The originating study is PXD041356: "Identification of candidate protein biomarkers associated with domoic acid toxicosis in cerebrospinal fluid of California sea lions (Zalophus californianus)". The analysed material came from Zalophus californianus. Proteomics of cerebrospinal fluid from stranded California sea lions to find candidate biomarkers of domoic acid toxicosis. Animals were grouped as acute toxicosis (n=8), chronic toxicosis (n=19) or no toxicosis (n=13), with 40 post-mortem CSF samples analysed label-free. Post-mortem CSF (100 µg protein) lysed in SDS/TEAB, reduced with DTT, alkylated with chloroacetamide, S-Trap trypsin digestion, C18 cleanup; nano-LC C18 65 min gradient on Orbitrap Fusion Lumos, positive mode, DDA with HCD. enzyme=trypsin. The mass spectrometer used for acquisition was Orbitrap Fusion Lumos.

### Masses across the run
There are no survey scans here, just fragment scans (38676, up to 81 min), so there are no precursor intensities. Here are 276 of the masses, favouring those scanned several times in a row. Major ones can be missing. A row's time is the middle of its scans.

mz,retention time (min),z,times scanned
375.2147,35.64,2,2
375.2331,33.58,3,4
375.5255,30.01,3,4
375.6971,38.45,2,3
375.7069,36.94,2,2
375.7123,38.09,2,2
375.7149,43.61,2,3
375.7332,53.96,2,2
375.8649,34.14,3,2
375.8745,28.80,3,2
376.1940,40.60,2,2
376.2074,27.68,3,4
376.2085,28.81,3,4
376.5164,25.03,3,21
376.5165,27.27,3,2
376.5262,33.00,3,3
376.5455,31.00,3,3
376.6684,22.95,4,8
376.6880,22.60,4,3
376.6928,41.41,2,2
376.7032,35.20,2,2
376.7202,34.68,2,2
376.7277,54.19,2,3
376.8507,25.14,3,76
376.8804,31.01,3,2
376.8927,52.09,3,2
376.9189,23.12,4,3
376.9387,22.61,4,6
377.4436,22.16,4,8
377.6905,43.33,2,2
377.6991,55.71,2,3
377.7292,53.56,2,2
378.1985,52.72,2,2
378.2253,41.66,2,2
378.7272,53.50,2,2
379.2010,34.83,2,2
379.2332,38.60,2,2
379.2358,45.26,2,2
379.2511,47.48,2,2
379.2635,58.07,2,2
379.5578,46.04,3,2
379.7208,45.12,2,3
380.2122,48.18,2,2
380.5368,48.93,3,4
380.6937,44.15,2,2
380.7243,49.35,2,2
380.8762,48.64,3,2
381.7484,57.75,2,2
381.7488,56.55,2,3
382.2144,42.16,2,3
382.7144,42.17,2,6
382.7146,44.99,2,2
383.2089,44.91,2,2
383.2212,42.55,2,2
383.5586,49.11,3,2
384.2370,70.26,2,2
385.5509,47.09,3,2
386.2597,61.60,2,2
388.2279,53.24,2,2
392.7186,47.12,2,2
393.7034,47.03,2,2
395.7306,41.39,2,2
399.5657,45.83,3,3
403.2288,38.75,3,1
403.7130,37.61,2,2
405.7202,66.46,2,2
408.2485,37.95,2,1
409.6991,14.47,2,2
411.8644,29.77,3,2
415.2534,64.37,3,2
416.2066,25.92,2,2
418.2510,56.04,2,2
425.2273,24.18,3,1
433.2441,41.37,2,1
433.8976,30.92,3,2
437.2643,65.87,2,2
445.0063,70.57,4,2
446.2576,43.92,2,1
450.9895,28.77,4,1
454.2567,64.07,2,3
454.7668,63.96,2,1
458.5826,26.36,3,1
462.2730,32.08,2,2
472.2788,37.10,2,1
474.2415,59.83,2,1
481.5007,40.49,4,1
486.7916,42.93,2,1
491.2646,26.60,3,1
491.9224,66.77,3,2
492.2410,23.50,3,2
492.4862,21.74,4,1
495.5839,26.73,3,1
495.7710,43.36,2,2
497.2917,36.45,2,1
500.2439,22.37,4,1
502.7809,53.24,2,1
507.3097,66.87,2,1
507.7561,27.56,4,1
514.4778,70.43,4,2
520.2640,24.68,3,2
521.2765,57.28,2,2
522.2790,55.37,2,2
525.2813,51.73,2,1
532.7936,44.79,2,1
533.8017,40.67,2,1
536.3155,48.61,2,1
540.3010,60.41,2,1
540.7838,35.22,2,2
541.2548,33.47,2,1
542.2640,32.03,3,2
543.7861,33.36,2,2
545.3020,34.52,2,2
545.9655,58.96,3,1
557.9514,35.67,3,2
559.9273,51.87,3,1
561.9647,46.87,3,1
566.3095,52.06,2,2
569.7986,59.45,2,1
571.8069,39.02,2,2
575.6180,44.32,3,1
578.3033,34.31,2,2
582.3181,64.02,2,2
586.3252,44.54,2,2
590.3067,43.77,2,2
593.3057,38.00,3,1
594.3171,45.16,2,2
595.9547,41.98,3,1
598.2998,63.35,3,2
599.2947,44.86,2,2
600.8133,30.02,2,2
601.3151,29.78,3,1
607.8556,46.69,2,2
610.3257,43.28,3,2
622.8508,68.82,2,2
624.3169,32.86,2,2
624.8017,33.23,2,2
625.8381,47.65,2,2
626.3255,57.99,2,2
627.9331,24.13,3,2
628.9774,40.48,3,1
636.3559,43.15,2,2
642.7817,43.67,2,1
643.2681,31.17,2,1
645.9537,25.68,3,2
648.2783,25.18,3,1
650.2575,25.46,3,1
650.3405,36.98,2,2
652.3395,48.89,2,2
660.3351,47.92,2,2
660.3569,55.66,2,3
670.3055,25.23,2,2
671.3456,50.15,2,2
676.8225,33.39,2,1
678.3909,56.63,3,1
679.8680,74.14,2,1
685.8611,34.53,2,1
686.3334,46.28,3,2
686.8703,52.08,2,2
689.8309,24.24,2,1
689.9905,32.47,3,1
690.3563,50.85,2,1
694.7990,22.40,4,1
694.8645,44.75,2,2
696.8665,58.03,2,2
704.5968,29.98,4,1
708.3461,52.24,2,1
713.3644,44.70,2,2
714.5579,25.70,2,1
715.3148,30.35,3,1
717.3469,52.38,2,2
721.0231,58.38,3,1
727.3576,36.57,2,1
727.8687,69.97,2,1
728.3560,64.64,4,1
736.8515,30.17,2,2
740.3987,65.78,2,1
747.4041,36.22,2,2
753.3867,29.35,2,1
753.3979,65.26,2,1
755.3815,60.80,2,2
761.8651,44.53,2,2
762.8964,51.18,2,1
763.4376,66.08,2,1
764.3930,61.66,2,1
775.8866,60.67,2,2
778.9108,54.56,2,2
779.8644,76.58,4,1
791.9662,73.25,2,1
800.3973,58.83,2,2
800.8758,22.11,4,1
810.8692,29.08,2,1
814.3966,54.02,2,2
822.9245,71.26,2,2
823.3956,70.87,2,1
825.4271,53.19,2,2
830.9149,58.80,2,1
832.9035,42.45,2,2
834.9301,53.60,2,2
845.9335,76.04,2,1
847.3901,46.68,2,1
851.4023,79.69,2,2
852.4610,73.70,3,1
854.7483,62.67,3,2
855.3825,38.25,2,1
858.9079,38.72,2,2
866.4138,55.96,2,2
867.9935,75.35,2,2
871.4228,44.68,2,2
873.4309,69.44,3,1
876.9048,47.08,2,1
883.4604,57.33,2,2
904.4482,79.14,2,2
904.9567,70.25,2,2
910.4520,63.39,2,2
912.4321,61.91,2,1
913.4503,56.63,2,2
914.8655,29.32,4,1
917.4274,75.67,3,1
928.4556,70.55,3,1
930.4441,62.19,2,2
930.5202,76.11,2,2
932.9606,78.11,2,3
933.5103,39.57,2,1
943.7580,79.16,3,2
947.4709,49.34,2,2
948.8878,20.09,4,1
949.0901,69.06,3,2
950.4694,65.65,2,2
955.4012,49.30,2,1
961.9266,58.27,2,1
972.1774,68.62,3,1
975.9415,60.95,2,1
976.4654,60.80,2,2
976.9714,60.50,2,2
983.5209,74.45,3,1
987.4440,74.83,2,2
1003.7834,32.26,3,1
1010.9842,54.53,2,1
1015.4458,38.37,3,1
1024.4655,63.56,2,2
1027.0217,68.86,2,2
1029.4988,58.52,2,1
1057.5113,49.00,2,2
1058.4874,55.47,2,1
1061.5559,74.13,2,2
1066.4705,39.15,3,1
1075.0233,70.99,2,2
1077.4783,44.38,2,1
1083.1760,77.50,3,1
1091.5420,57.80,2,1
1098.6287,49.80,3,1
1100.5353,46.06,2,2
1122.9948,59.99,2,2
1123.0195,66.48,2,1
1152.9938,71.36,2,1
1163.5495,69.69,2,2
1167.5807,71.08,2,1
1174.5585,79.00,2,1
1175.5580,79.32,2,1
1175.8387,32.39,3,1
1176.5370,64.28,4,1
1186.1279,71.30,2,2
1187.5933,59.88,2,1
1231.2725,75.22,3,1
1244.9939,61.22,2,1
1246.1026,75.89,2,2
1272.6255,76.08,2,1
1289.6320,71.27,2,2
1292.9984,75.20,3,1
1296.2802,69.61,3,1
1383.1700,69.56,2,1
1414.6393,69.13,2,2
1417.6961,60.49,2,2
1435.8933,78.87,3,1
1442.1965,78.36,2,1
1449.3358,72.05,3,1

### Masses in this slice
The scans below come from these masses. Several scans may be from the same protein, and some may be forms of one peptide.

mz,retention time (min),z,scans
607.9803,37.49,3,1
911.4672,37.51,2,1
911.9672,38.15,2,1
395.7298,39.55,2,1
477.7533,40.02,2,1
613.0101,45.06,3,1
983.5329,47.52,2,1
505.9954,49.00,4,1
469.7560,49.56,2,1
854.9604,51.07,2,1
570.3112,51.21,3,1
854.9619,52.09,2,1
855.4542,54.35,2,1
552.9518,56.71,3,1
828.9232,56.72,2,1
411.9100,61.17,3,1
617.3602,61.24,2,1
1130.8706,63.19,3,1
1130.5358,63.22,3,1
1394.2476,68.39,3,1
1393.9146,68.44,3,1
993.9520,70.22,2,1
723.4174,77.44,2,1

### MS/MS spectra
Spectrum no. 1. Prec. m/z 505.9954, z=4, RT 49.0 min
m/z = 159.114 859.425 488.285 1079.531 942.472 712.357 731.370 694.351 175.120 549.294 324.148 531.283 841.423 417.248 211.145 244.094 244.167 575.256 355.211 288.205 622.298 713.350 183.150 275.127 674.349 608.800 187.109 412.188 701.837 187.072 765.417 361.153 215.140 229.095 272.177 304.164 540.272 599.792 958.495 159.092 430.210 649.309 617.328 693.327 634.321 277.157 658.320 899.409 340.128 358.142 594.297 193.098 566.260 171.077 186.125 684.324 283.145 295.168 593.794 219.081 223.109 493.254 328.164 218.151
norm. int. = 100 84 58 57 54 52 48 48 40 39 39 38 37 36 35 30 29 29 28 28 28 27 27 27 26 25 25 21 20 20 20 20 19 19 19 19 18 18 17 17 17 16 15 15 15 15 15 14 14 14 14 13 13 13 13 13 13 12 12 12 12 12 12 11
Sequence: SVADGYLENNVFYGHHAK 0.99
Fragment assignments:
| m/z | ion |
|---|---|
| 159.114 | a2 |
| 187.109 | b2 |
| 218.151 | y2 |
| 244.094 | ADG internal |
| 328.164 | NNV internal |
| 355.211 | y3 |
| 412.188 | b5-H2O |
| 549.294 | y5 |
| 593.794 | y10++ |
| 594.297 | y10++ 13C |
| 649.309 | y11-H2O++ |
| 658.320 | y11++ |
| 712.357 | y6 |
| 859.425 | y7 |
| 958.495 | y8 |

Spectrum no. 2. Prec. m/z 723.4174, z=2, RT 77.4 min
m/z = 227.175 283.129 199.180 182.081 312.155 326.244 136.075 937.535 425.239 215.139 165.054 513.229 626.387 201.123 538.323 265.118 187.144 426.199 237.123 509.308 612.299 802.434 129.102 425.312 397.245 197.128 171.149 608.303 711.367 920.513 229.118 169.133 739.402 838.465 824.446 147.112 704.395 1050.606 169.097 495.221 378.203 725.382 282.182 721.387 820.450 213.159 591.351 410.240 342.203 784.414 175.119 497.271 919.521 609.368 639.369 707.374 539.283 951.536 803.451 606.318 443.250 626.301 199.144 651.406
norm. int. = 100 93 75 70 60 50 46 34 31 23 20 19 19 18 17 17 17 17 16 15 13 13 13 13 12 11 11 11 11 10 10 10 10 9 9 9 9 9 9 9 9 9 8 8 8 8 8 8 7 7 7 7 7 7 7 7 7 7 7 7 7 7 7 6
Sequence: IIVVSNPVDILTY 0.80; or LLVVSNPVDILTY 0.15
Fragment assignments for the first candidate:
| m/z | ion |
|---|---|
| 136.075 | Imm-Y |
| 169.133 | PV-CO internal |
| 171.149 | VV-CO internal |
| 182.081 | y1 |
| 187.144 | LT-CO internal |
| 197.128 | PV internal |
| 199.144 | VV internal |
| 199.180 | a2 |
| 201.123 | DI-CO internal |
| 213.159 | IV internal |
| 215.139 | LT internal |
| 227.175 | b2 |
| 229.118 | DI internal |
| 265.118 | y2-H2O |
| 283.129 | y2 |
| 312.155 | PVD internal |
| 326.244 | b3 |
| 342.203 | DIL internal |
| 378.203 | y3-H2O |
| 425.239 | PVDI internal |
| 425.312 | b4 |
| 426.199 | NPVD internal |
| 443.250 | DILT internal |
| 538.323 | PVDIL internal |
| 606.318 | y5-H2O |
| 626.387 | b6 |
| 639.369 | PVDILT internal |
| 802.434 | y7-H2O |
| 820.450 | y7 |
| 919.521 | b9-H2O |
| 920.513 | b9-NH3 |
| 937.535 | b9 |

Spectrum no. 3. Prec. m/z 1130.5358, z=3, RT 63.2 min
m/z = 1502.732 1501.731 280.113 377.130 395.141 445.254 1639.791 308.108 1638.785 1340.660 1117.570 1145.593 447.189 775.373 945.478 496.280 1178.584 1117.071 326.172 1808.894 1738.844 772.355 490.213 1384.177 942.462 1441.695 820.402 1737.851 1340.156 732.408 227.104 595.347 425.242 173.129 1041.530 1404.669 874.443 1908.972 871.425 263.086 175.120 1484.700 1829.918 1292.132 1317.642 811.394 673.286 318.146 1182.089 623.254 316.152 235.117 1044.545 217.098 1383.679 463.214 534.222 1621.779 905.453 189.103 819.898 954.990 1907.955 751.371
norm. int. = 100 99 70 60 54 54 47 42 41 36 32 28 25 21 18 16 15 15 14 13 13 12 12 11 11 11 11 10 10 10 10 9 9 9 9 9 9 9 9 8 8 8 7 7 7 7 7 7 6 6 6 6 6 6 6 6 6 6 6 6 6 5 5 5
Sequence: C(+57.02)FSIDSPGYEPEVVAVHPSGDTVAVGGTDGNVR via the M+1 peak 0.99
Fragment assignments:
| m/z | ion |
|---|---|
| 175.120 | y1 |
| 227.104 | EP internal |
| 280.113 | a2 |
| 308.108 | b2 |
| 316.152 | SID internal |
| 318.146 | PGY internal |
| 326.172 | PEV internal |
| 377.130 | b3-H2O |
| 395.141 | b3 |
| 425.242 | PEVV internal |
| 445.254 | y4 |
| 447.189 | PGYE internal |
| 490.213 | b4-H2O |
| 496.280 | PEVVA internal |
| 595.347 | PEVVAV internal |
| 623.254 | b5 |
| 673.286 | PGYEPE internal |
| 751.371 | y16++ |
| 775.373 | y8 |
| 811.394 | y17-NH3++ |
| 819.898 | y17++ |
| 820.402 | y17++ 13C |
| 874.443 | y9 |
| 945.478 | y10 |
| 1044.545 | y11 |
| 1117.071 | y23++ |
| 1117.570 | y23++ 13C |
| 1145.593 | y12 |
| 1317.642 | y14 |
| 1340.156 | y27++ |
| 1340.660 | y27++ 13C |
| 1383.679 | y28++ |
| 1384.177 | y28++ 13C |
| 1404.669 | y15 |
| 1484.700 | y16-NH3 |
| 1501.731 | y16 |
| 1502.732 | y16 13C |
| 1621.779 | y17-NH3 |
| 1638.785 | y17 |
| 1639.791 | y17 13C |
| 1737.851 | y18 |
| 1738.844 | y18 13C |
| 1808.894 | y19 |
| 1907.955 | y20 |
| 1908.972 | y20 13C |

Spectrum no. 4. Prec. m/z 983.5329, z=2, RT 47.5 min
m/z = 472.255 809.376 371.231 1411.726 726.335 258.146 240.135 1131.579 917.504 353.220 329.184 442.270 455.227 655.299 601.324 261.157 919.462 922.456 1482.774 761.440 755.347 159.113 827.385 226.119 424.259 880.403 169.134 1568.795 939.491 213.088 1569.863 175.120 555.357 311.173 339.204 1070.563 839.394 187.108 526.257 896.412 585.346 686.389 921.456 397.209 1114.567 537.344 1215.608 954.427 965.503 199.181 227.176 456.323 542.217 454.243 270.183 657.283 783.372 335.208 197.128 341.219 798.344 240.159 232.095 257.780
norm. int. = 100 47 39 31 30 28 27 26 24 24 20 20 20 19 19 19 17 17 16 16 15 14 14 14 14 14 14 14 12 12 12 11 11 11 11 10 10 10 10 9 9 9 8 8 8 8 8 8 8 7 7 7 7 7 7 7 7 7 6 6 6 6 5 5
Sequence: EKLIAPVAEEEATIPNNK 0.85; or EKLAIPVAEEEATIPNNK 0.05
Fragment assignments for the first candidate:
| m/z | ion |
|---|---|
| 240.135 | b2-H2O |
| 258.146 | b2 |
| 261.157 | y2 |
| 339.204 | APVA internal |
| 353.220 | b3-H2O |
| 371.231 | b3 |
| 397.209 | PVAE internal |
| 454.243 | y4-H2O |
| 455.227 | y4-NH3 |
| 472.255 | y4 |
| 526.257 | PVAEE internal |
| 537.344 | b5-H2O |
| 555.357 | b5 |
| 585.346 | y5 |
| 655.299 | PVAEEE internal |
| 686.389 | y6 |
| 1215.608 | y11 |
| 1411.726 | y13 |
| 1482.774 | y14 |

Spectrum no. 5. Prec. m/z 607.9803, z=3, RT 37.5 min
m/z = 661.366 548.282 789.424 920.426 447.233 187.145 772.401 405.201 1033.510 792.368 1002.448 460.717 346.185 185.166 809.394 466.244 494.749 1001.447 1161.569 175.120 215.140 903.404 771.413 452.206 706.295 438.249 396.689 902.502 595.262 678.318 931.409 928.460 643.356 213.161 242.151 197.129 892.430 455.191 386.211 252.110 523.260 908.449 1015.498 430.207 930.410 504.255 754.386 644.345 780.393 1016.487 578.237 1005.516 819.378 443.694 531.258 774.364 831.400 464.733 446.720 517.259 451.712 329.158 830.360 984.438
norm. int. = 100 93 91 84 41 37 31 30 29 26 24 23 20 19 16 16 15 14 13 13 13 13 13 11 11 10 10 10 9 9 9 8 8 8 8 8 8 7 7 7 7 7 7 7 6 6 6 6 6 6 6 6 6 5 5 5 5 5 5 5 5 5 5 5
Sequence: TLNHPDNQLQLTTGNR 0.99
Fragment assignments:
| m/z | ion |
|---|---|
| 175.120 | y1 |
| 187.145 | a2 |
| 197.129 | b2-H2O |
| 215.140 | b2 |
| 242.151 | QL internal |
| 252.110 | NH internal |
| 329.158 | y3-NH3 |
| 346.185 | y3 |
| 386.211 | y7-H2O++ |
| 396.689 | b7++ |
| 430.207 | y4-NH3 |
| 438.249 | a4 |
| 447.233 | y4 |
| 451.712 | b8-H2O++ |
| 452.206 | b8-NH3++ |
| 455.191 | PDNQ internal |
| 460.717 | b8++ |
| 466.244 | b4 |
| 517.259 | b9++ |
| 531.258 | y5-NH3 |
| 548.282 | y5 |
| 643.356 | y6-H2O |
| 644.345 | y6-NH3 |
| 661.366 | y6 |
| 678.318 | b6 |
| 771.413 | y7-H2O |
| 772.401 | y7-NH3 |
| 789.424 | y7 |
| 792.368 | b7 |
| 892.430 | a8 |
| 902.502 | y8 |
| 903.404 | b8-NH3 |
| 920.426 | b8 |
| 1005.516 | a9 |
| 1015.498 | b9-H2O |
| 1016.487 | b9-NH3 |
| 1033.510 | b9 |
| 1161.569 | b10 |

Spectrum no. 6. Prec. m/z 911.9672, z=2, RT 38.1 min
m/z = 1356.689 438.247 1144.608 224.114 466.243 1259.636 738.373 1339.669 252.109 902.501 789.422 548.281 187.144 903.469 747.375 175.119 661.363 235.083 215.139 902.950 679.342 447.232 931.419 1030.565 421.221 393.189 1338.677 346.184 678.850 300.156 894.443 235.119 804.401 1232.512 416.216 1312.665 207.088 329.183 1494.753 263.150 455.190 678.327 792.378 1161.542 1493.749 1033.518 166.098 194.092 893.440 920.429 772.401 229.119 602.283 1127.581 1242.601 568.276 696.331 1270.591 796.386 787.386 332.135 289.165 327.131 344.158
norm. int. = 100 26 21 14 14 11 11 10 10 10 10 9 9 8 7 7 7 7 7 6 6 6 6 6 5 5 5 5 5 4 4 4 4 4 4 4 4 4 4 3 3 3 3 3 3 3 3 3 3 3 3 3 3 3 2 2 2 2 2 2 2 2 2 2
Sequence: TLNHPDNQLQLTTGNR via the M+1 peak 0.99
Fragment assignments:
| m/z | ion |
|---|---|
| 175.119 | y1 |
| 187.144 | a2 |
| 215.139 | b2 |
| 224.114 | NH-CO internal |
| 235.119 | HP internal |
| 252.109 | NH internal |
| 289.165 | y2 |
| 327.131 | PDN internal |
| 329.183 | b3 |
| 346.184 | y3 |
| 438.247 | a4 |
| 447.232 | y4 |
| 455.190 | PDNQ internal |
| 466.243 | b4 |
| 548.281 | y5 |
| 568.276 | PDNQL internal |
| 661.363 | y6 |
| 678.327 | b6 |
| 678.850 | y12++ |
| 679.342 | b12-H2O++ |
| 696.331 | PDNQLQ internal |
| 738.373 | y13-H2O++ |
| 747.375 | y13++ |
| 772.401 | y7-NH3 |
| 789.422 | y7 |
| 804.401 | y14++ |
| 902.501 | y8 |
| 902.950 | precursor-NH3++ |
| 920.429 | b8 |
| 1030.565 | y9 |
| 1033.518 | b9 |
| 1127.581 | y10-NH3 |
| 1144.608 | y10 |
| 1242.601 | y11-NH3 |
| 1259.636 | y11 |
| 1338.677 | y12-H2O |
| 1339.669 | y12-NH3 |
| 1356.689 | y12 |
| 1493.749 | y13 |
| 1494.753 | y13 13C |

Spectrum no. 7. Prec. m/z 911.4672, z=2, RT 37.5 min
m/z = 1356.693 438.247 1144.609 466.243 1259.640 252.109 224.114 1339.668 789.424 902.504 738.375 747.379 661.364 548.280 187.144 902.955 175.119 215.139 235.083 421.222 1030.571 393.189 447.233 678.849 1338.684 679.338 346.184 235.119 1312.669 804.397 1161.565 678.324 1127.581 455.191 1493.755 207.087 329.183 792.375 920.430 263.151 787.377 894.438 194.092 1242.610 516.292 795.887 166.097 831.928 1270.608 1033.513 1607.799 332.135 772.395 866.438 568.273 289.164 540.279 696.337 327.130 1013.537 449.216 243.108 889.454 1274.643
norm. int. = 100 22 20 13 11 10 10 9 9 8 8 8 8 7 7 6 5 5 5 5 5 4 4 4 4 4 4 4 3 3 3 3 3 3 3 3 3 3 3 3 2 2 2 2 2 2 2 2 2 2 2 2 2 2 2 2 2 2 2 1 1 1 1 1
The same neutral mass as scan 5, in a different charge state and at about the same time. Recurring here: that scan's b10, y1, y3, y4, y5, y6, y7 and y8.
Sequence: TLNHPDNQLQLTTGNR 0.99
Fragment assignments:
| m/z | ion |
|---|---|
| 175.119 | y1 |
| 187.144 | a2 |
| 215.139 | b2 |
| 224.114 | NH-CO internal |
| 235.119 | HP internal |
| 243.108 | NQ internal |
| 252.109 | NH internal |
| 289.164 | y2 |
| 327.130 | PDN internal |
| 329.183 | b3 |
| 346.184 | y3 |
| 438.247 | a4 |
| 447.233 | y4 |
| 449.216 | b4-NH3 |
| 455.191 | PDNQ internal |
| 466.243 | b4 |
| 548.280 | y5 |
| 568.273 | PDNQL internal |
| 661.364 | y6 |
| 678.324 | b6 |
| 678.849 | y12++ |
| 679.338 | b12-H2O++ |
| 696.337 | PDNQLQ internal |
| 738.375 | y13-H2O++ |
| 747.379 | y13++ |
| 772.395 | y7-NH3 |
| 789.424 | y7 |
| 792.375 | b7 |
| 795.887 | y14-NH3++ |
| 804.397 | y14++ |
| 902.504 | y8 |
| 902.955 | precursor-NH3++ |
| 920.430 | b8 |
| 1013.537 | y9-NH3 |
| 1030.571 | y9 |
| 1033.513 | b9 |
| 1127.581 | y10-NH3 |
| 1144.609 | y10 |
| 1161.565 | b10 |
| 1242.610 | y11-NH3 |
| 1259.640 | y11 |
| 1274.643 | b11 |
| 1338.684 | y12-H2O |
| 1339.668 | y12-NH3 |
| 1356.693 | y12 |
| 1493.755 | y13 |
| 1607.799 | y14 |

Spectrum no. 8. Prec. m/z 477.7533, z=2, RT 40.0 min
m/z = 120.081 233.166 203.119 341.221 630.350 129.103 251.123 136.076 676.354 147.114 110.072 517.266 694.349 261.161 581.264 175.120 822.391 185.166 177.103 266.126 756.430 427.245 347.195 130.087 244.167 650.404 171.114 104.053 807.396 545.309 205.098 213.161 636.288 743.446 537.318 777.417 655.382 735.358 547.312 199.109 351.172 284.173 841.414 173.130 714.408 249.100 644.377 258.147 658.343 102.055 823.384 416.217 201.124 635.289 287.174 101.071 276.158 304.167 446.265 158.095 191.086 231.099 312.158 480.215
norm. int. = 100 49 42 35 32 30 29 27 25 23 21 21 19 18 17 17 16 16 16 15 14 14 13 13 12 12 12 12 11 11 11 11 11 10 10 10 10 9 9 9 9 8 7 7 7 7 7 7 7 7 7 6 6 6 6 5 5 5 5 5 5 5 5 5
Sequence: LFITEGM(+15.99)K 0.99
Fragment assignments:
| m/z | ion |
|---|---|
| 102.055 | Imm-E |
| 104.053 | Imm-M |
| 120.081 | Imm-F |
| 129.103 | y1-H2O |
| 130.087 | y1-NH3 |
| 147.114 | y1 |
| 233.166 | a2 |
| 261.161 | b2 |
| 287.174 | y3-CH4SO |
| 351.172 | y3 |
| 416.217 | y4-CH4SO |
| 480.215 | y4 |
| 517.266 | y5-CH4SO |
| 581.264 | y5 |
| 630.350 | y6-CH4SO |
| 694.349 | y6 |
| 777.417 | y7-CH4SO |
| 841.414 | y7 |

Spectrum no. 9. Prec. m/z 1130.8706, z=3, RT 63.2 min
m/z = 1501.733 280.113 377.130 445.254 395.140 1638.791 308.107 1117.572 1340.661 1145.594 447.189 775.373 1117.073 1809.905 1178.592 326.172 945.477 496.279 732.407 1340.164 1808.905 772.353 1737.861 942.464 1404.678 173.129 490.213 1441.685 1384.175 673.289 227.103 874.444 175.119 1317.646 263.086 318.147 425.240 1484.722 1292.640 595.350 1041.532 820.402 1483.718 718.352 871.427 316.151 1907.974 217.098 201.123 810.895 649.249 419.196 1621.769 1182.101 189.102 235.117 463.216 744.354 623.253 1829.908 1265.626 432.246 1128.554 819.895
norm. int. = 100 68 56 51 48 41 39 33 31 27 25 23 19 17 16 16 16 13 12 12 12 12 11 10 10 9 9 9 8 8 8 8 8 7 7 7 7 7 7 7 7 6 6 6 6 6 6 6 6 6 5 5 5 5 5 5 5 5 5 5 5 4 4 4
Sequence: C(+57.02)FSIDSPGYEPEVVAVHPSGDTVAVGGTDGNVR via the M+2 peak 0.99
Fragment assignments:
| m/z | ion |
|---|---|
| 173.129 | SI-CO internal |
| 175.119 | y1 |
| 201.123 | SI internal |
| 227.103 | EP internal |
| 280.113 | a2 |
| 308.107 | b2 |
| 316.151 | SID internal |
| 318.147 | PGY internal |
| 326.172 | PEV internal |
| 377.130 | b3-H2O |
| 395.140 | b3 |
| 425.240 | PEVV internal |
| 445.254 | y4 |
| 447.189 | PGYE internal |
| 490.213 | b4-H2O |
| 496.279 | PEVVA internal |
| 595.350 | PEVVAV internal |
| 623.253 | b5 |
| 673.289 | PGYEPE internal |
| 718.352 | y7 |
| 775.373 | y8 |
| 810.895 | y17-H2O++ |
| 819.895 | y17++ |
| 820.402 | y17++ 13C |
| 874.444 | y9 |
| 945.477 | y10 |
| 1117.073 | y23++ |
| 1117.572 | y23++ 13C |
| 1145.594 | y12 |
| 1317.646 | y14 |
| 1340.164 | y27++ |
| 1340.661 | y27++ 13C |
| 1404.678 | y15 |
| 1483.718 | y16-H2O |
| 1484.722 | y16-H2O 13C |
| 1501.733 | y16 |
| 1621.769 | y17-NH3 |
| 1638.791 | y17 |
| 1737.861 | y18 |
| 1808.905 | y19 |
| 1809.905 | y19 13C |
| 1907.974 | y20 |

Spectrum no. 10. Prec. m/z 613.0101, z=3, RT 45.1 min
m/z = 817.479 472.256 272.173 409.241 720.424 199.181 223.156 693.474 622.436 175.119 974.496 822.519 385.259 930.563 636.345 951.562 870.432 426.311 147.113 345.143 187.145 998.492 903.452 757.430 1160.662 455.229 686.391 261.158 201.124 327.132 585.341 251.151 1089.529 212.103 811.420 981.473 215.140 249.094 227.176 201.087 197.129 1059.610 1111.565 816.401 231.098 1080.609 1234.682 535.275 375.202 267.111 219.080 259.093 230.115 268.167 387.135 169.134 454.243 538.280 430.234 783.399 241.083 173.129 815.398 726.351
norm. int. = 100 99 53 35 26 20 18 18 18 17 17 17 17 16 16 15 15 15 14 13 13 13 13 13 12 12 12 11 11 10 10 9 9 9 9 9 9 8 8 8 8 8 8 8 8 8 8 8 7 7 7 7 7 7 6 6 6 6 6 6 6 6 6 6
Compared with scan 4, the neutral mass is about 129.04 Da lighter. The peaks in common include scan 4's y2, y4, y5 and y6. Moved by the same mass: that scan's b5 to 426.311 (b4 here).
Sequence: KLIAPVAEEEATIPNNK 0.99
Fragment assignments:
| m/z | ion |
|---|---|
| 147.113 | y1 |
| 169.134 | b3-H2O++ |
| 261.158 | y2 |
| 268.167 | APV internal |
| 375.202 | y3 |
| 426.311 | b4 |
| 454.243 | y4-H2O |
| 455.229 | y4-NH3 |
| 472.256 | y4 |
| 585.341 | y5 |
| 622.436 | b6 |
| 686.391 | y6 |
| 693.474 | b7 |
| 757.430 | y7 |
| 822.519 | b8 |
| 951.562 | b9 |
| 998.492 | y9-NH3 |
| 1080.609 | b10 |
| 1234.682 | b12-H2O |

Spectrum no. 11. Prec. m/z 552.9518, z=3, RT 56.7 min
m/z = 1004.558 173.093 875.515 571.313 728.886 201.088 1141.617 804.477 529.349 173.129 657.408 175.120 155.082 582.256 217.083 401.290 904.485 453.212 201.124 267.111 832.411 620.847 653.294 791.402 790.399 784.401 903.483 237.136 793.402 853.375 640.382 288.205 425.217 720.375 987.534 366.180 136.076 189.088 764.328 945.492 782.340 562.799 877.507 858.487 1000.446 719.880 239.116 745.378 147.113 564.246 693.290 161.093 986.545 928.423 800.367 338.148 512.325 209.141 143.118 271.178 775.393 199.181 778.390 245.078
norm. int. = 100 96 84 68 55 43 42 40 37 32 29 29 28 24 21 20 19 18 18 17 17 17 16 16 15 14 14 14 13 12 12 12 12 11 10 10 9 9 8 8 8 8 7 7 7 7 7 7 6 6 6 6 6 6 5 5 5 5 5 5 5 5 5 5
Sequence: AESEVHEAFQQLLR 0.99
Fragment assignments:
| m/z | ion |
|---|---|
| 173.093 | a2 |
| 175.120 | y1 |
| 189.088 | ES-CO internal |
| 201.088 | b2 |
| 209.141 | VH-CO internal |
| 217.083 | ES internal |
| 237.136 | VH internal |
| 239.116 | HE-CO internal |
| 267.111 | HE internal |
| 271.178 | y2-NH3 |
| 288.205 | y2 |
| 338.148 | HEA internal |
| 366.180 | EVH internal |
| 401.290 | y3 |
| 453.212 | SEVH internal |
| 512.325 | y4-NH3 |
| 529.349 | y4 |
| 562.799 | y9-NH3++ |
| 571.313 | y9++ |
| 620.847 | y10++ |
| 640.382 | y5-NH3 |
| 653.294 | b6 |
| 657.408 | y5 |
| 719.880 | y12-H2O++ |
| 720.375 | y12-NH3++ |
| 728.886 | y12++ |
| 764.328 | b7-H2O |
| 782.340 | b7 |
| 784.401 | y13-H2O++ |
| 793.402 | y13++ |
| 804.477 | y6 |
| 853.375 | b8 |
| 858.487 | y7-NH3 |
| 875.515 | y7 |
| 986.545 | y8-H2O |
| 987.534 | y8-NH3 |
| 1000.446 | b9 |
| 1004.558 | y8 |
| 1141.617 | y9 |

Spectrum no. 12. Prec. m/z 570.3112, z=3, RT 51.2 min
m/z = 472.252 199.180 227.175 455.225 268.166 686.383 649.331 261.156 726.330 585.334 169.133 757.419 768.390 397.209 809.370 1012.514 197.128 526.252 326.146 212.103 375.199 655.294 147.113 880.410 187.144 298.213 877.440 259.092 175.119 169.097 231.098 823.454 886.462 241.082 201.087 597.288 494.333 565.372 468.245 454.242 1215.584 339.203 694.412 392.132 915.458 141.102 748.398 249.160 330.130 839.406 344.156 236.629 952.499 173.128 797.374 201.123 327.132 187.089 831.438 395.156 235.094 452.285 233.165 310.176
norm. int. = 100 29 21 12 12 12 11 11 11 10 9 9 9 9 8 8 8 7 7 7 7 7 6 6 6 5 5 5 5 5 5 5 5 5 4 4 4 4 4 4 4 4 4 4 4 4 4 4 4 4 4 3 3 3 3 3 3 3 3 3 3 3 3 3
Against scan 10, this peptide measures about 128.10 Da lighter. Recurring here: scan 10's y1, y2, y3, y4, y5, y6 and y7. Moved by the same mass: scan 10's b4 to 298.213 (b3 here), b6 to 494.333 (b5 here), b7 to 565.372 (b6 here), b8 to 694.412 (b7 here), b9 to 823.454 (b8 here).
Sequence: LIAPVAEEEATIPNNK 0.99
Fragment assignments:
| m/z | ion |
|---|---|
| 141.102 | AP-CO internal |
| 147.113 | y1 |
| 169.097 | AP internal |
| 169.133 | PV-CO internal |
| 197.128 | PV internal |
| 199.180 | a2 |
| 201.087 | AE internal |
| 212.103 | PN internal |
| 227.175 | b2 |
| 231.098 | EE-CO internal |
| 236.629 | y4++ |
| 241.082 | EE-H2O internal |
| 259.092 | EE internal |
| 261.156 | y2 |
| 268.166 | APV internal |
| 298.213 | b3 |
| 326.146 | PNN internal |
| 330.130 | AEE internal |
| 339.203 | APVA internal |
| 375.199 | y3 |
| 397.209 | PVAE internal |
| 454.242 | y4-H2O |
| 455.225 | y4-NH3 |
| 472.252 | y4 |
| 494.333 | b5 |
| 526.252 | PVAEE internal |
| 565.372 | b6 |
| 585.334 | y5 |
| 655.294 | PVAEEE internal |
| 686.383 | y6 |
| 694.412 | b7 |
| 757.419 | y7 |
| 823.454 | b8 |
| 886.462 | y8 |
| 952.499 | b9 |
| 1215.584 | y11 |

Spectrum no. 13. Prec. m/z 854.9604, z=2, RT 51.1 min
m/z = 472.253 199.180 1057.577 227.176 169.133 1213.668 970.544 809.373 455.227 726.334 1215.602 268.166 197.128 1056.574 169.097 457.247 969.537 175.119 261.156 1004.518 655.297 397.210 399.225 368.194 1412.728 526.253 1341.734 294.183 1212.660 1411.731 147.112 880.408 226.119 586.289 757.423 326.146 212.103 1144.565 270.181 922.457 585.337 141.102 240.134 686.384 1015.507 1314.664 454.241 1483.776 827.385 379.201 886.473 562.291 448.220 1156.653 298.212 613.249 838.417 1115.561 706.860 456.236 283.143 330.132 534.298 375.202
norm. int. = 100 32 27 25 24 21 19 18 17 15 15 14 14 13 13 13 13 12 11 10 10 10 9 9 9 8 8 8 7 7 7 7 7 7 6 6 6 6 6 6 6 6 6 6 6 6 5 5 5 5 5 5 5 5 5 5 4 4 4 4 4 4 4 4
The same neutral mass as scan 12, at another charge and at about the same time. The peaks in common include that scan's y2, y3, y4, y5, y6, y7, y8 and y11.
Sequence: LIAPVAEEEATIPNNK 0.99
Fragment assignments:
| m/z | ion |
|---|---|
| 147.112 | y1 |
| 199.180 | a2 |
| 227.176 | b2 |
| 261.156 | y2 |
| 268.166 | APV internal |
| 298.212 | b3 |
| 326.146 | PNN internal |
| 330.132 | AEE internal |
| 375.202 | y3 |
| 397.210 | PVAE internal |
| 454.241 | y4-H2O |
| 455.227 | y4-NH3 |
| 472.253 | y4 |
| 526.253 | PVAEE internal |
| 585.337 | y5 |
| 655.297 | PVAEEE internal |
| 686.384 | y6 |
| 757.423 | y7 |
| 886.473 | y8 |
| 1015.507 | y9 |
| 1144.565 | y10 |
| 1215.602 | y11 |
| 1314.664 | y12 |
| 1411.731 | y13 |
| 1412.728 | y13 13C |

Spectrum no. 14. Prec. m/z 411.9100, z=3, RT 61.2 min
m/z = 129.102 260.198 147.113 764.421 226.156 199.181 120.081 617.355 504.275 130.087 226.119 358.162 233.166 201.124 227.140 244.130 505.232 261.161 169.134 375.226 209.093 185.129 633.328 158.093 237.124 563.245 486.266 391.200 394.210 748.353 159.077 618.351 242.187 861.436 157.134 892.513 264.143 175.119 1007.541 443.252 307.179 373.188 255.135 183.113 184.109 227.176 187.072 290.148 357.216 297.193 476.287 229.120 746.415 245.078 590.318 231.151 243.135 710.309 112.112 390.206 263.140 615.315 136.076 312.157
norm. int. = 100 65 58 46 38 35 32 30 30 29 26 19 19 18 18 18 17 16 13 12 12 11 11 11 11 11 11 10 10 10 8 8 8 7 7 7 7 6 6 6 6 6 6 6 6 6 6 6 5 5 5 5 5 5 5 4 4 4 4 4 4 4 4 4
Sequence: LLDKFLEDIK 0.99
Fragment assignments:
| m/z | ion |
|---|---|
| 120.081 | Imm-F |
| 129.102 | y1-H2O |
| 130.087 | y1-NH3 |
| 147.113 | y1 |
| 199.181 | a2 |
| 201.124 | LD-CO internal |
| 227.140 | b4-NH3++ |
| 227.176 | b2 |
| 229.120 | LD internal |
| 233.166 | FL-CO internal |
| 242.187 | y2-H2O |
| 243.135 | LE internal |
| 244.130 | DK internal |
| 245.078 | ED internal |
| 260.198 | y2 |
| 261.161 | FL internal |
| 357.216 | y3-H2O |
| 358.162 | LED internal |
| 375.226 | y3 |
| 390.206 | FLE internal |
| 391.200 | DKF internal |
| 504.275 | y4 |
| 505.232 | FLED internal |
| 746.415 | y6-H2O |
| 764.421 | y6 |
| 892.513 | y7 |
| 1007.541 | y8 |

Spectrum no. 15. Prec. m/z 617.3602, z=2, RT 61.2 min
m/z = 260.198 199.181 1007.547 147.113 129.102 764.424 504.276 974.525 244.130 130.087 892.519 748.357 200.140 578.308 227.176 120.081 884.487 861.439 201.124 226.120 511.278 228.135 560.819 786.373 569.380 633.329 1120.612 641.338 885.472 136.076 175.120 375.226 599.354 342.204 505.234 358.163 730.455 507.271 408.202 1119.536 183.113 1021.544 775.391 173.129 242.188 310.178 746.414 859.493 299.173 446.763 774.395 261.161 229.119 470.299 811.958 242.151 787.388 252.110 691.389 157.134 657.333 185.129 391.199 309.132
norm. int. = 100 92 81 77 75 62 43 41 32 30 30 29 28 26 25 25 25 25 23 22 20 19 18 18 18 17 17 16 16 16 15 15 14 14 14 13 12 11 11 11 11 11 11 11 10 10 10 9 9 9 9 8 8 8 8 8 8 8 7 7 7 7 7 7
The same neutral mass as scan 14, at another charge and at about the same time. Shared peaks include scan 14's b2, y1, y2, y3, y6, y7 and y8.
Sequence: LLDKFLEDIK 0.99
Fragment assignments:
| m/z | ion |
|---|---|
| 120.081 | Imm-F |
| 129.102 | y1-H2O |
| 130.087 | y1-NH3 |
| 147.113 | y1 |
| 199.181 | a2 |
| 201.124 | LD-CO internal |
| 227.176 | b2 |
| 229.119 | LD internal |
| 242.188 | y2-H2O |
| 244.130 | DK internal |
| 260.198 | y2 |
| 261.161 | FL internal |
| 342.204 | b3 |
| 358.163 | LED internal |
| 375.226 | y3 |
| 391.199 | DKF internal |
| 446.763 | y7++ |
| 470.299 | b4 |
| 505.234 | FLED internal |
| 560.819 | y9++ |
| 599.354 | b5-H2O |
| 730.455 | b6 |
| 746.414 | y6-H2O |
| 764.424 | y6 |
| 859.493 | b7 |
| 892.519 | y7 |
| 974.525 | b8 |
| 1007.547 | y8 |
Looks chimeric with: NHGVVALGDTVEEAFYK, 3+, precursor 616.98. Ions: b2 252.110, b3 309.132, y2 310.178, b4 408.202, b5 507.271, b6 578.308, y5 657.333, b7 691.389, y6 786.373

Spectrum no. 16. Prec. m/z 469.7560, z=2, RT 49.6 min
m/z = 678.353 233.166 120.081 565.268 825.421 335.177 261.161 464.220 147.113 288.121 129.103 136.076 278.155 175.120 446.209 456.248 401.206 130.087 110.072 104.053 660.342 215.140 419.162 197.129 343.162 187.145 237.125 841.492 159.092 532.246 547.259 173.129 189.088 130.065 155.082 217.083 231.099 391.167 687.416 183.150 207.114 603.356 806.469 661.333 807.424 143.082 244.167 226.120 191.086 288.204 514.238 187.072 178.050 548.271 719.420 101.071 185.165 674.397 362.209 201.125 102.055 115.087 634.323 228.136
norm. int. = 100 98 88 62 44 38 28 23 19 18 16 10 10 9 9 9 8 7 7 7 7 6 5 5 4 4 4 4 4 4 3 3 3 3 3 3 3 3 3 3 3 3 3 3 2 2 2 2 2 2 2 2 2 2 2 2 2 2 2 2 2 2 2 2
Relative to scan 8, this peptide measures about 15.99 Da lighter. Recurring here: that scan's b2 and y1. Shifted by that mass: scan 8's y3 to 335.177, y4 to 464.220, y5 to 565.268, y6 to 678.353, y7 to 825.421.
Sequence: LFITEGMK 0.99
Fragment assignments:
| m/z | ion |
|---|---|
| 102.055 | Imm-E |
| 104.053 | Imm-M |
| 120.081 | Imm-F |
| 129.103 | y1-H2O |
| 130.087 | y1-NH3 |
| 147.113 | y1 |
| 187.072 | EG internal |
| 187.145 | IT-CO internal |
| 197.129 | IT-H2O internal |
| 215.140 | IT internal |
| 231.099 | TE internal |
| 233.166 | a2 |
| 261.161 | b2 |
| 278.155 | y2 |
| 288.121 | TEG internal |
| 335.177 | y3 |
| 362.209 | FIT internal |
| 401.206 | ITEG internal |
| 419.162 | TEGM internal |
| 446.209 | y4-H2O |
| 464.220 | y4 |
| 547.259 | y5-H2O |
| 565.268 | y5 |
| 660.342 | y6-H2O |
| 678.353 | y6 |
| 825.421 | y7 |

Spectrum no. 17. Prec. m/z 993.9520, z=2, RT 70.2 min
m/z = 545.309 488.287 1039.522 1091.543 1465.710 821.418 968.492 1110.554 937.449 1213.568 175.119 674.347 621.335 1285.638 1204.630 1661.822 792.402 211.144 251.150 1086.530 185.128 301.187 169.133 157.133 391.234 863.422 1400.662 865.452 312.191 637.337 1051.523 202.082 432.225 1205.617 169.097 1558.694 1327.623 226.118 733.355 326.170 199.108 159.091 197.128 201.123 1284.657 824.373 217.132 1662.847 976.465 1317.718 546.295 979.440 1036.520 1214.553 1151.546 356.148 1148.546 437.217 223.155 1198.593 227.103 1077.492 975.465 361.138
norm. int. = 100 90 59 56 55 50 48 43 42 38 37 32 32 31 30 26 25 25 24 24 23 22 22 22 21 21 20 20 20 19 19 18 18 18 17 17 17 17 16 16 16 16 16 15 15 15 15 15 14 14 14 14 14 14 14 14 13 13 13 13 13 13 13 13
Sequence: LATGSDDNCAAFFEGPPFK 0.99
Fragment assignments:
| m/z | ion |
|---|---|
| 157.133 | a2 |
| 185.128 | b2 |
| 361.138 | TGSD internal |
| 391.234 | y3 |
| 437.217 | AAFF internal |
| 488.287 | y4 |
| 545.309 | y5 |
| 674.347 | y6 |
| 821.418 | y7 |
| 968.492 | y8 |
| 1039.522 | y9 |
| 1110.554 | y10 |
| 1213.568 | y11 |
| 1327.623 | y12 |

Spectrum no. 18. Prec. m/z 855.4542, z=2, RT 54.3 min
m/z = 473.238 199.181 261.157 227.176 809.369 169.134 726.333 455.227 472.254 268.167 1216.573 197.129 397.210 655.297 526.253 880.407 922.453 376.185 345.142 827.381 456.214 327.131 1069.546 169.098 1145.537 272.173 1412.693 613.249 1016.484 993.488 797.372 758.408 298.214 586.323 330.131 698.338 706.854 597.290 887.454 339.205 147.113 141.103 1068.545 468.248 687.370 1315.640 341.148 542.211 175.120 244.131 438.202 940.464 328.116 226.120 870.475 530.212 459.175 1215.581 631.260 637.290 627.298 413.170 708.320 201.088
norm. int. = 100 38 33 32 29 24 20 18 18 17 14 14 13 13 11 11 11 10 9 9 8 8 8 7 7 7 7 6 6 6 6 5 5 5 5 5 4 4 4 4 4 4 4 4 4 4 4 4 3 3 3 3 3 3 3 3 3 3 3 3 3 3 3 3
Against scan 12, the neutral mass is about 0.98 Da heavier. The peaks in common include that scan's b2, b3, y1 and y2. Moved by the same mass: that scan's y3 to 376.185, y4 to 473.238, y5 to 586.323, y6 to 687.370, y7 to 758.408.
Sequence: LIAPVAEEEATIPN(+0.98)NK 0.95
Fragment assignments:
| m/z | ion |
|---|---|
| 141.103 | AP-CO internal |
| 147.113 | y1 |
| 169.098 | AP internal |
| 169.134 | PV-CO internal |
| 197.129 | PV internal |
| 199.181 | a2 |
| 201.088 | AE internal |
| 227.176 | b2 |
| 244.131 | y2-NH3 |
| 261.157 | y2 |
| 268.167 | APV internal |
| 298.214 | b3 |
| 327.131 | PN(+0.98)N internal |
| 330.131 | AEE internal |
| 339.205 | APVA internal |
| 376.185 | y3 |
| 397.210 | PVAE internal |
| 455.227 | y4-H2O |
| 456.214 | y4-NH3 |
| 459.175 | AEEE internal |
| 473.238 | y4 |
| 526.253 | PVAEE internal |
| 586.323 | y5 |
| 655.297 | PVAEEE internal |
| 687.370 | y6 |
| 698.338 | y13-NH3++ |
| 706.854 | y13++ |
| 758.408 | y7 |
| 887.454 | y8 |
| 1145.537 | y10 |
| 1216.573 | y11 |
| 1315.640 | y12 |
| 1412.693 | y13 |

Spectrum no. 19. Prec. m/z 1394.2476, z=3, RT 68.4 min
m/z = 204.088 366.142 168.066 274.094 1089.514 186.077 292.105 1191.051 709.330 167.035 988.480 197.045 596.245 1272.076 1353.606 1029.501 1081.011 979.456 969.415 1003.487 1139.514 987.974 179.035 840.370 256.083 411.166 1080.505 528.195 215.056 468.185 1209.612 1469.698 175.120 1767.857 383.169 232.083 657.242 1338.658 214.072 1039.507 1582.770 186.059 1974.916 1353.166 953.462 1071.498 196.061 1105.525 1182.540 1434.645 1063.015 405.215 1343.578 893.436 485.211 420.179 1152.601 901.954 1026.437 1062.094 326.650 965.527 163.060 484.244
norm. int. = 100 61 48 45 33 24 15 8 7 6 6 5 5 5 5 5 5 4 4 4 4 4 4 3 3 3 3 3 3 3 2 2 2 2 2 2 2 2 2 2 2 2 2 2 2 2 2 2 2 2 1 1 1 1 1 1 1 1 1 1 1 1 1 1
Sequence: GDTHGQIMEGLGFN(+2204.77)LTER via the M+1 peak 0.90
Fragment assignments:
| m/z | ion |
|---|---|
| 168.066 | HexNAc-2H2O oxonium |
| 175.120 | y1 |
| 186.077 | HexNAc-H2O oxonium |
| 204.088 | HexNAc oxonium |
| 274.094 | NeuAc-H2O oxonium |
| 292.105 | NeuAc oxonium |
| 366.142 | HexHexNAc oxonium |
| 383.169 | a4 |
| 405.215 | y3 |
| 411.166 | b4 |
| 468.185 | b5 |
| 485.211 | b9++ |
| 528.195 | Hex2HexNAc oxonium |
| 596.245 | b6 |
| 657.242 | HexHexNAcNeuAc oxonium |
| 709.330 | b7 |
| 840.370 | b8 |
| 893.436 | y16-NH3++ |
| 901.954 | y16++ |
| 969.415 | b9 |
| 987.974 | Y0++ |
| 988.480 | Y0++ 13C |
| 1026.437 | b10 |
| 1089.514 | Y1++ |
| 1139.514 | b11 |
| 1191.051 | Y2++ |
| 1272.076 | Y3++ |

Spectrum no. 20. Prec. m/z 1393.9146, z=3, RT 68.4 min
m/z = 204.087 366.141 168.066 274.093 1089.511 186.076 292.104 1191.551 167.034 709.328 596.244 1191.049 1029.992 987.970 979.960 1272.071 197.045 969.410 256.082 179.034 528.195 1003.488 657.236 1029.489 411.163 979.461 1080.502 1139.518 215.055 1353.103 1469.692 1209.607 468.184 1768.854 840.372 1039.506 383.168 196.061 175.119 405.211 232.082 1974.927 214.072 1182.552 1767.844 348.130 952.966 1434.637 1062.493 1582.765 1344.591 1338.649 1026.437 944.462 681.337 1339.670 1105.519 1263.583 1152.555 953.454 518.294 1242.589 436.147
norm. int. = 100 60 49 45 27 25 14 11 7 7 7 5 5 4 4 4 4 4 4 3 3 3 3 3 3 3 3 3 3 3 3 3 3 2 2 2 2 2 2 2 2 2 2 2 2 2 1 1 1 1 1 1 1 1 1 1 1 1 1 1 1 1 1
Sequence: GDTHGQIMEGLGFN(+2204.77)LTER 0.90
Fragment assignments:
| m/z | ion |
|---|---|
| 168.066 | HexNAc-2H2O oxonium |
| 175.119 | y1 |
| 186.076 | HexNAc-H2O oxonium |
| 204.087 | HexNAc oxonium |
| 274.093 | NeuAc-H2O oxonium |
| 292.104 | NeuAc oxonium |
| 366.141 | HexHexNAc oxonium |
| 383.168 | a4 |
| 405.211 | y3 |
| 411.163 | b4 |
| 468.184 | b5 |
| 518.294 | y4 |
| 528.195 | Hex2HexNAc oxonium |
| 596.244 | b6 |
| 657.236 | HexHexNAcNeuAc oxonium |
| 681.337 | a7 |
| 709.328 | b7 |
| 840.372 | b8 |
| 969.410 | b9 |
| 987.970 | Y0++ |
| 1026.437 | b10 |
| 1089.511 | Y1++ |
| 1139.518 | b11 |
| 1191.049 | Y2++ |
| 1191.551 | Y2++ 13C |
| 1272.071 | Y3++ |
| 1353.103 | Y4++ |
| 1974.927 | Y0 |

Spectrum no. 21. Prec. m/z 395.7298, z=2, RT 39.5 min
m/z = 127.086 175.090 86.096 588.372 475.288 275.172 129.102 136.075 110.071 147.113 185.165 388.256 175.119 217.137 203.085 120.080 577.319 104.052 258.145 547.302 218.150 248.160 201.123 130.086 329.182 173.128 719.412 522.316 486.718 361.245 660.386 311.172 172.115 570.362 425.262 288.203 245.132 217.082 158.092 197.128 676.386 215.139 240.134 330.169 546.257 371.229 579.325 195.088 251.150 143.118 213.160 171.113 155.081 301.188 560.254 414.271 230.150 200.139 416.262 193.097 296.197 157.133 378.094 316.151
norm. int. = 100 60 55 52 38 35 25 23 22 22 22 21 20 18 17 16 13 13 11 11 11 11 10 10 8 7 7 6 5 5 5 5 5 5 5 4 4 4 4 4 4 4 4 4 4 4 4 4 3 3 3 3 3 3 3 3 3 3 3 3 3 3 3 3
Sequence: AMLSLGAK 0.99
Fragment assignments:
| m/z | ion |
|---|---|
| 86.096 | Imm-L/I |
| 104.052 | Imm-M |
| 129.102 | y1-H2O |
| 130.086 | y1-NH3 |
| 143.118 | LG-CO internal |
| 147.113 | y1 |
| 171.113 | LG internal |
| 175.090 | a2 |
| 200.139 | y2-H2O |
| 201.123 | y2-NH3 |
| 203.085 | b2 |
| 217.137 | ML-CO internal |
| 218.150 | y2 |
| 245.132 | ML internal |
| 258.145 | y3-NH3 |
| 275.172 | y3 |
| 329.182 | SLGA internal |
| 371.229 | y4-NH3 |
| 388.256 | y4 |
| 475.288 | y5 |
| 570.362 | y6-H2O |
| 588.372 | y6 |
| 719.412 | y7 |

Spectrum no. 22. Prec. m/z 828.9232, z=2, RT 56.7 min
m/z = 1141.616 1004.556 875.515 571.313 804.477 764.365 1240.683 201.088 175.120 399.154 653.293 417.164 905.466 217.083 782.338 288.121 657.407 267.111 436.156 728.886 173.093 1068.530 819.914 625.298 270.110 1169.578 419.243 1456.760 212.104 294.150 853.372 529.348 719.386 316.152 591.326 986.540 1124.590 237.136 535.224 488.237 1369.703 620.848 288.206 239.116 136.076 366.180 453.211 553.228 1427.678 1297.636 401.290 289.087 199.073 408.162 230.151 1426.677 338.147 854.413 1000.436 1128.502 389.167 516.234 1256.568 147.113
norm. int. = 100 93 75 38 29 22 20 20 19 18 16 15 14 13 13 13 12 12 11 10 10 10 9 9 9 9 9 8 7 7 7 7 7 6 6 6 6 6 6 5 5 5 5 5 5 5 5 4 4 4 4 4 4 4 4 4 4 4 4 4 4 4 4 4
Same neutral mass as scan 11, in a different charge state and at about the same time. Recurring here: that scan's y5, y6, y7, y8, y9, y9++, y10++ and y12++.
Sequence: AESEVHEAFQQLLR 0.99
Fragment assignments:
| m/z | ion |
|---|---|
| 173.093 | a2 |
| 175.120 | y1 |
| 199.073 | ES-H2O internal |
| 201.088 | b2 |
| 217.083 | ES internal |
| 237.136 | VH internal |
| 239.116 | HE-CO internal |
| 267.111 | HE internal |
| 270.110 | b3-H2O |
| 288.121 | b3 |
| 288.206 | y2 |
| 316.152 | SEV internal |
| 338.147 | HEA internal |
| 366.180 | EVH internal |
| 389.167 | a4 |
| 399.154 | b4-H2O |
| 401.290 | y3 |
| 417.164 | b4 |
| 453.211 | SEVH internal |
| 488.237 | a5 |
| 516.234 | b5 |
| 529.348 | y4 |
| 571.313 | y9++ |
| 620.848 | y10++ |
| 625.298 | a6 |
| 653.293 | b6 |
| 657.407 | y5 |
| 728.886 | y12++ |
| 782.338 | b7 |
| 804.477 | y6 |
| 819.914 | precursor-H2O++ |
| 853.372 | b8 |
| 875.515 | y7 |
| 986.540 | y8-H2O |
| 1000.436 | b9 |
| 1004.556 | y8 |
| 1124.590 | y9-NH3 |
| 1128.502 | b10 |
| 1141.616 | y9 |
| 1240.683 | y10 |
| 1256.568 | b11 |
| 1456.760 | y12 |

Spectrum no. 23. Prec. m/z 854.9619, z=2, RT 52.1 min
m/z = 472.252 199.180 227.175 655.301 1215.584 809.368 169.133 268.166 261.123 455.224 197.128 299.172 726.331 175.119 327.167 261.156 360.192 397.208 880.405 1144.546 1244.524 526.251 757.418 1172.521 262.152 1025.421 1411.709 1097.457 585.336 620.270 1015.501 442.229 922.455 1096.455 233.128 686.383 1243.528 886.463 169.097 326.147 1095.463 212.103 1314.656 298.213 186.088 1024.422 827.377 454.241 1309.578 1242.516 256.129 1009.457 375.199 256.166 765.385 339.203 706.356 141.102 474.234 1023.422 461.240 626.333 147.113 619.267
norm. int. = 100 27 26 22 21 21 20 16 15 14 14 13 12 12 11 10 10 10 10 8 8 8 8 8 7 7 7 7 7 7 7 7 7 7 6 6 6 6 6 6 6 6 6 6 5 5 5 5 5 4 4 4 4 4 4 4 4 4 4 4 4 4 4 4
Same neutral mass as scan 12, at another charge. The peaks in common include that scan's y2, y3, y4, y5, y6, y7, y8 and y11.
Sequence: LIAPVAEEEATIPNNK 0.99
Fragment assignments:
| m/z | ion |
|---|---|
| 141.102 | AP-CO internal |
| 147.113 | y1 |
| 169.097 | AP internal |
| 169.133 | PV-CO internal |
| 197.128 | PV internal |
| 199.180 | a2 |
| 212.103 | PN internal |
| 227.175 | b2 |
| 261.156 | y2 |
| 268.166 | APV internal |
| 298.213 | b3 |
| 326.147 | PNN internal |
| 339.203 | APVA internal |
| 375.199 | y3 |
| 397.208 | PVAE internal |
| 454.241 | y4-H2O |
| 455.224 | y4-NH3 |
| 472.252 | y4 |
| 526.251 | PVAEE internal |
| 585.336 | y5 |
| 686.383 | y6 |
| 706.356 | y13++ |
| 757.418 | y7 |
| 886.463 | y8 |
| 1015.501 | y9 |
| 1144.546 | y10 |
| 1215.584 | y11 |
| 1314.656 | y12 |
| 1411.709 | y13 |

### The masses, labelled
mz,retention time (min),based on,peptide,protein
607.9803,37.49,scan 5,TLNHPDNQLQLTTGNR,Alpha-1-antitrypsin (A0A6P9FKJ0)
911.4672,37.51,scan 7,TLNHPDNQLQLTTGNR,Alpha-1-antitrypsin (A0A6P9FKJ0)
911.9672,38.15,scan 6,TLNHPDNQLQLTTGNR via the M+1 peak,Alpha-1-antitrypsin (A0A6P9FKJ0)
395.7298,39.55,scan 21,AMLSLGAK,Alpha-1-antitrypsin (A0A6P9FKJ0)
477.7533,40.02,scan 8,LFITEGM(+15.99)K,Alpha-1-antitrypsin (A0A6P9FKJ0)
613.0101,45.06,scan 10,KLIAPVAEEEATIPNNK,LDHB
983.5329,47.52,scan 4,EKLIAPVAEEEATIPNNK,LDHB
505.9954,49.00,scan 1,SVADGYLENNVFYGHHAK,WDR1
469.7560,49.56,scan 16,LFITEGMK,Alpha-1-antitrypsin (A0A6P9FKJ0)
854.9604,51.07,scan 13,LIAPVAEEEATIPNNK,LDHB
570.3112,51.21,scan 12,LIAPVAEEEATIPNNK,LDHB
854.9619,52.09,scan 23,LIAPVAEEEATIPNNK,LDHB
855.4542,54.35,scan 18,LIAPVAEEEATIPN(+0.98)NK,LDHB
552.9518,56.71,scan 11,AESEVHEAFQQLLR,Alpha-1-antitrypsin (A0A6P9FKJ0)
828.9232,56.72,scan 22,AESEVHEAFQQLLR,Alpha-1-antitrypsin (A0A6P9FKJ0)
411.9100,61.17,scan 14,LLDKFLEDIK,Alpha-1-antitrypsin (A0A6P9FKJ0)
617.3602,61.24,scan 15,LLDKFLEDIK,Alpha-1-antitrypsin (A0A6P9FKJ0)
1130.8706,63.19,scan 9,C(+57.02)FSIDSPGYEPEVVAVHPSGDTVAVGGTDGNVR via the M+2 peak,WDR1
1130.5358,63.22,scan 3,C(+57.02)FSIDSPGYEPEVVAVHPSGDTVAVGGTDGNVR via the M+1 peak,WDR1
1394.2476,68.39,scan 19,GDTHGQIMEGLGFN(+2204.77)LTER via the M+1 peak,Alpha-1-antitrypsin (A0A6P9FKJ0)
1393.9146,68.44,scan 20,GDTHGQIMEGLGFN(+2204.77)LTER,Alpha-1-antitrypsin (A0A6P9FKJ0)
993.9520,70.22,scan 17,LATGSDDNCAAFFEGPPFK,WDR1
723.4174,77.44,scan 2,IIVVSNPVDILTY (I or L uncertain),LDHB

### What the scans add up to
- Scans 1, 3, 9 and 17: 3 peptides of WD repeat-containing protein 1 (WDR1, A0A6J2DEX2). These scans cover residues 162-180, 438-470 and 517-534 of its 606 residues.
- Scans 2, 4, 10, 12, 13, 18 and 23: 4 peptides of L-lactate dehydrogenase (LDHB, A0A6J2D2V7). These scans cover residues 6-23 and 134-146 of its 334 residues.
- Scans 5, 6, 7, 8, 11, 14, 15, 16, 19, 20, 21 and 22: 6 peptides of Alpha-1-antitrypsin (LOC113909083, A0A6P9FKJ0). These scans cover residues 89-162 of its 421 residues.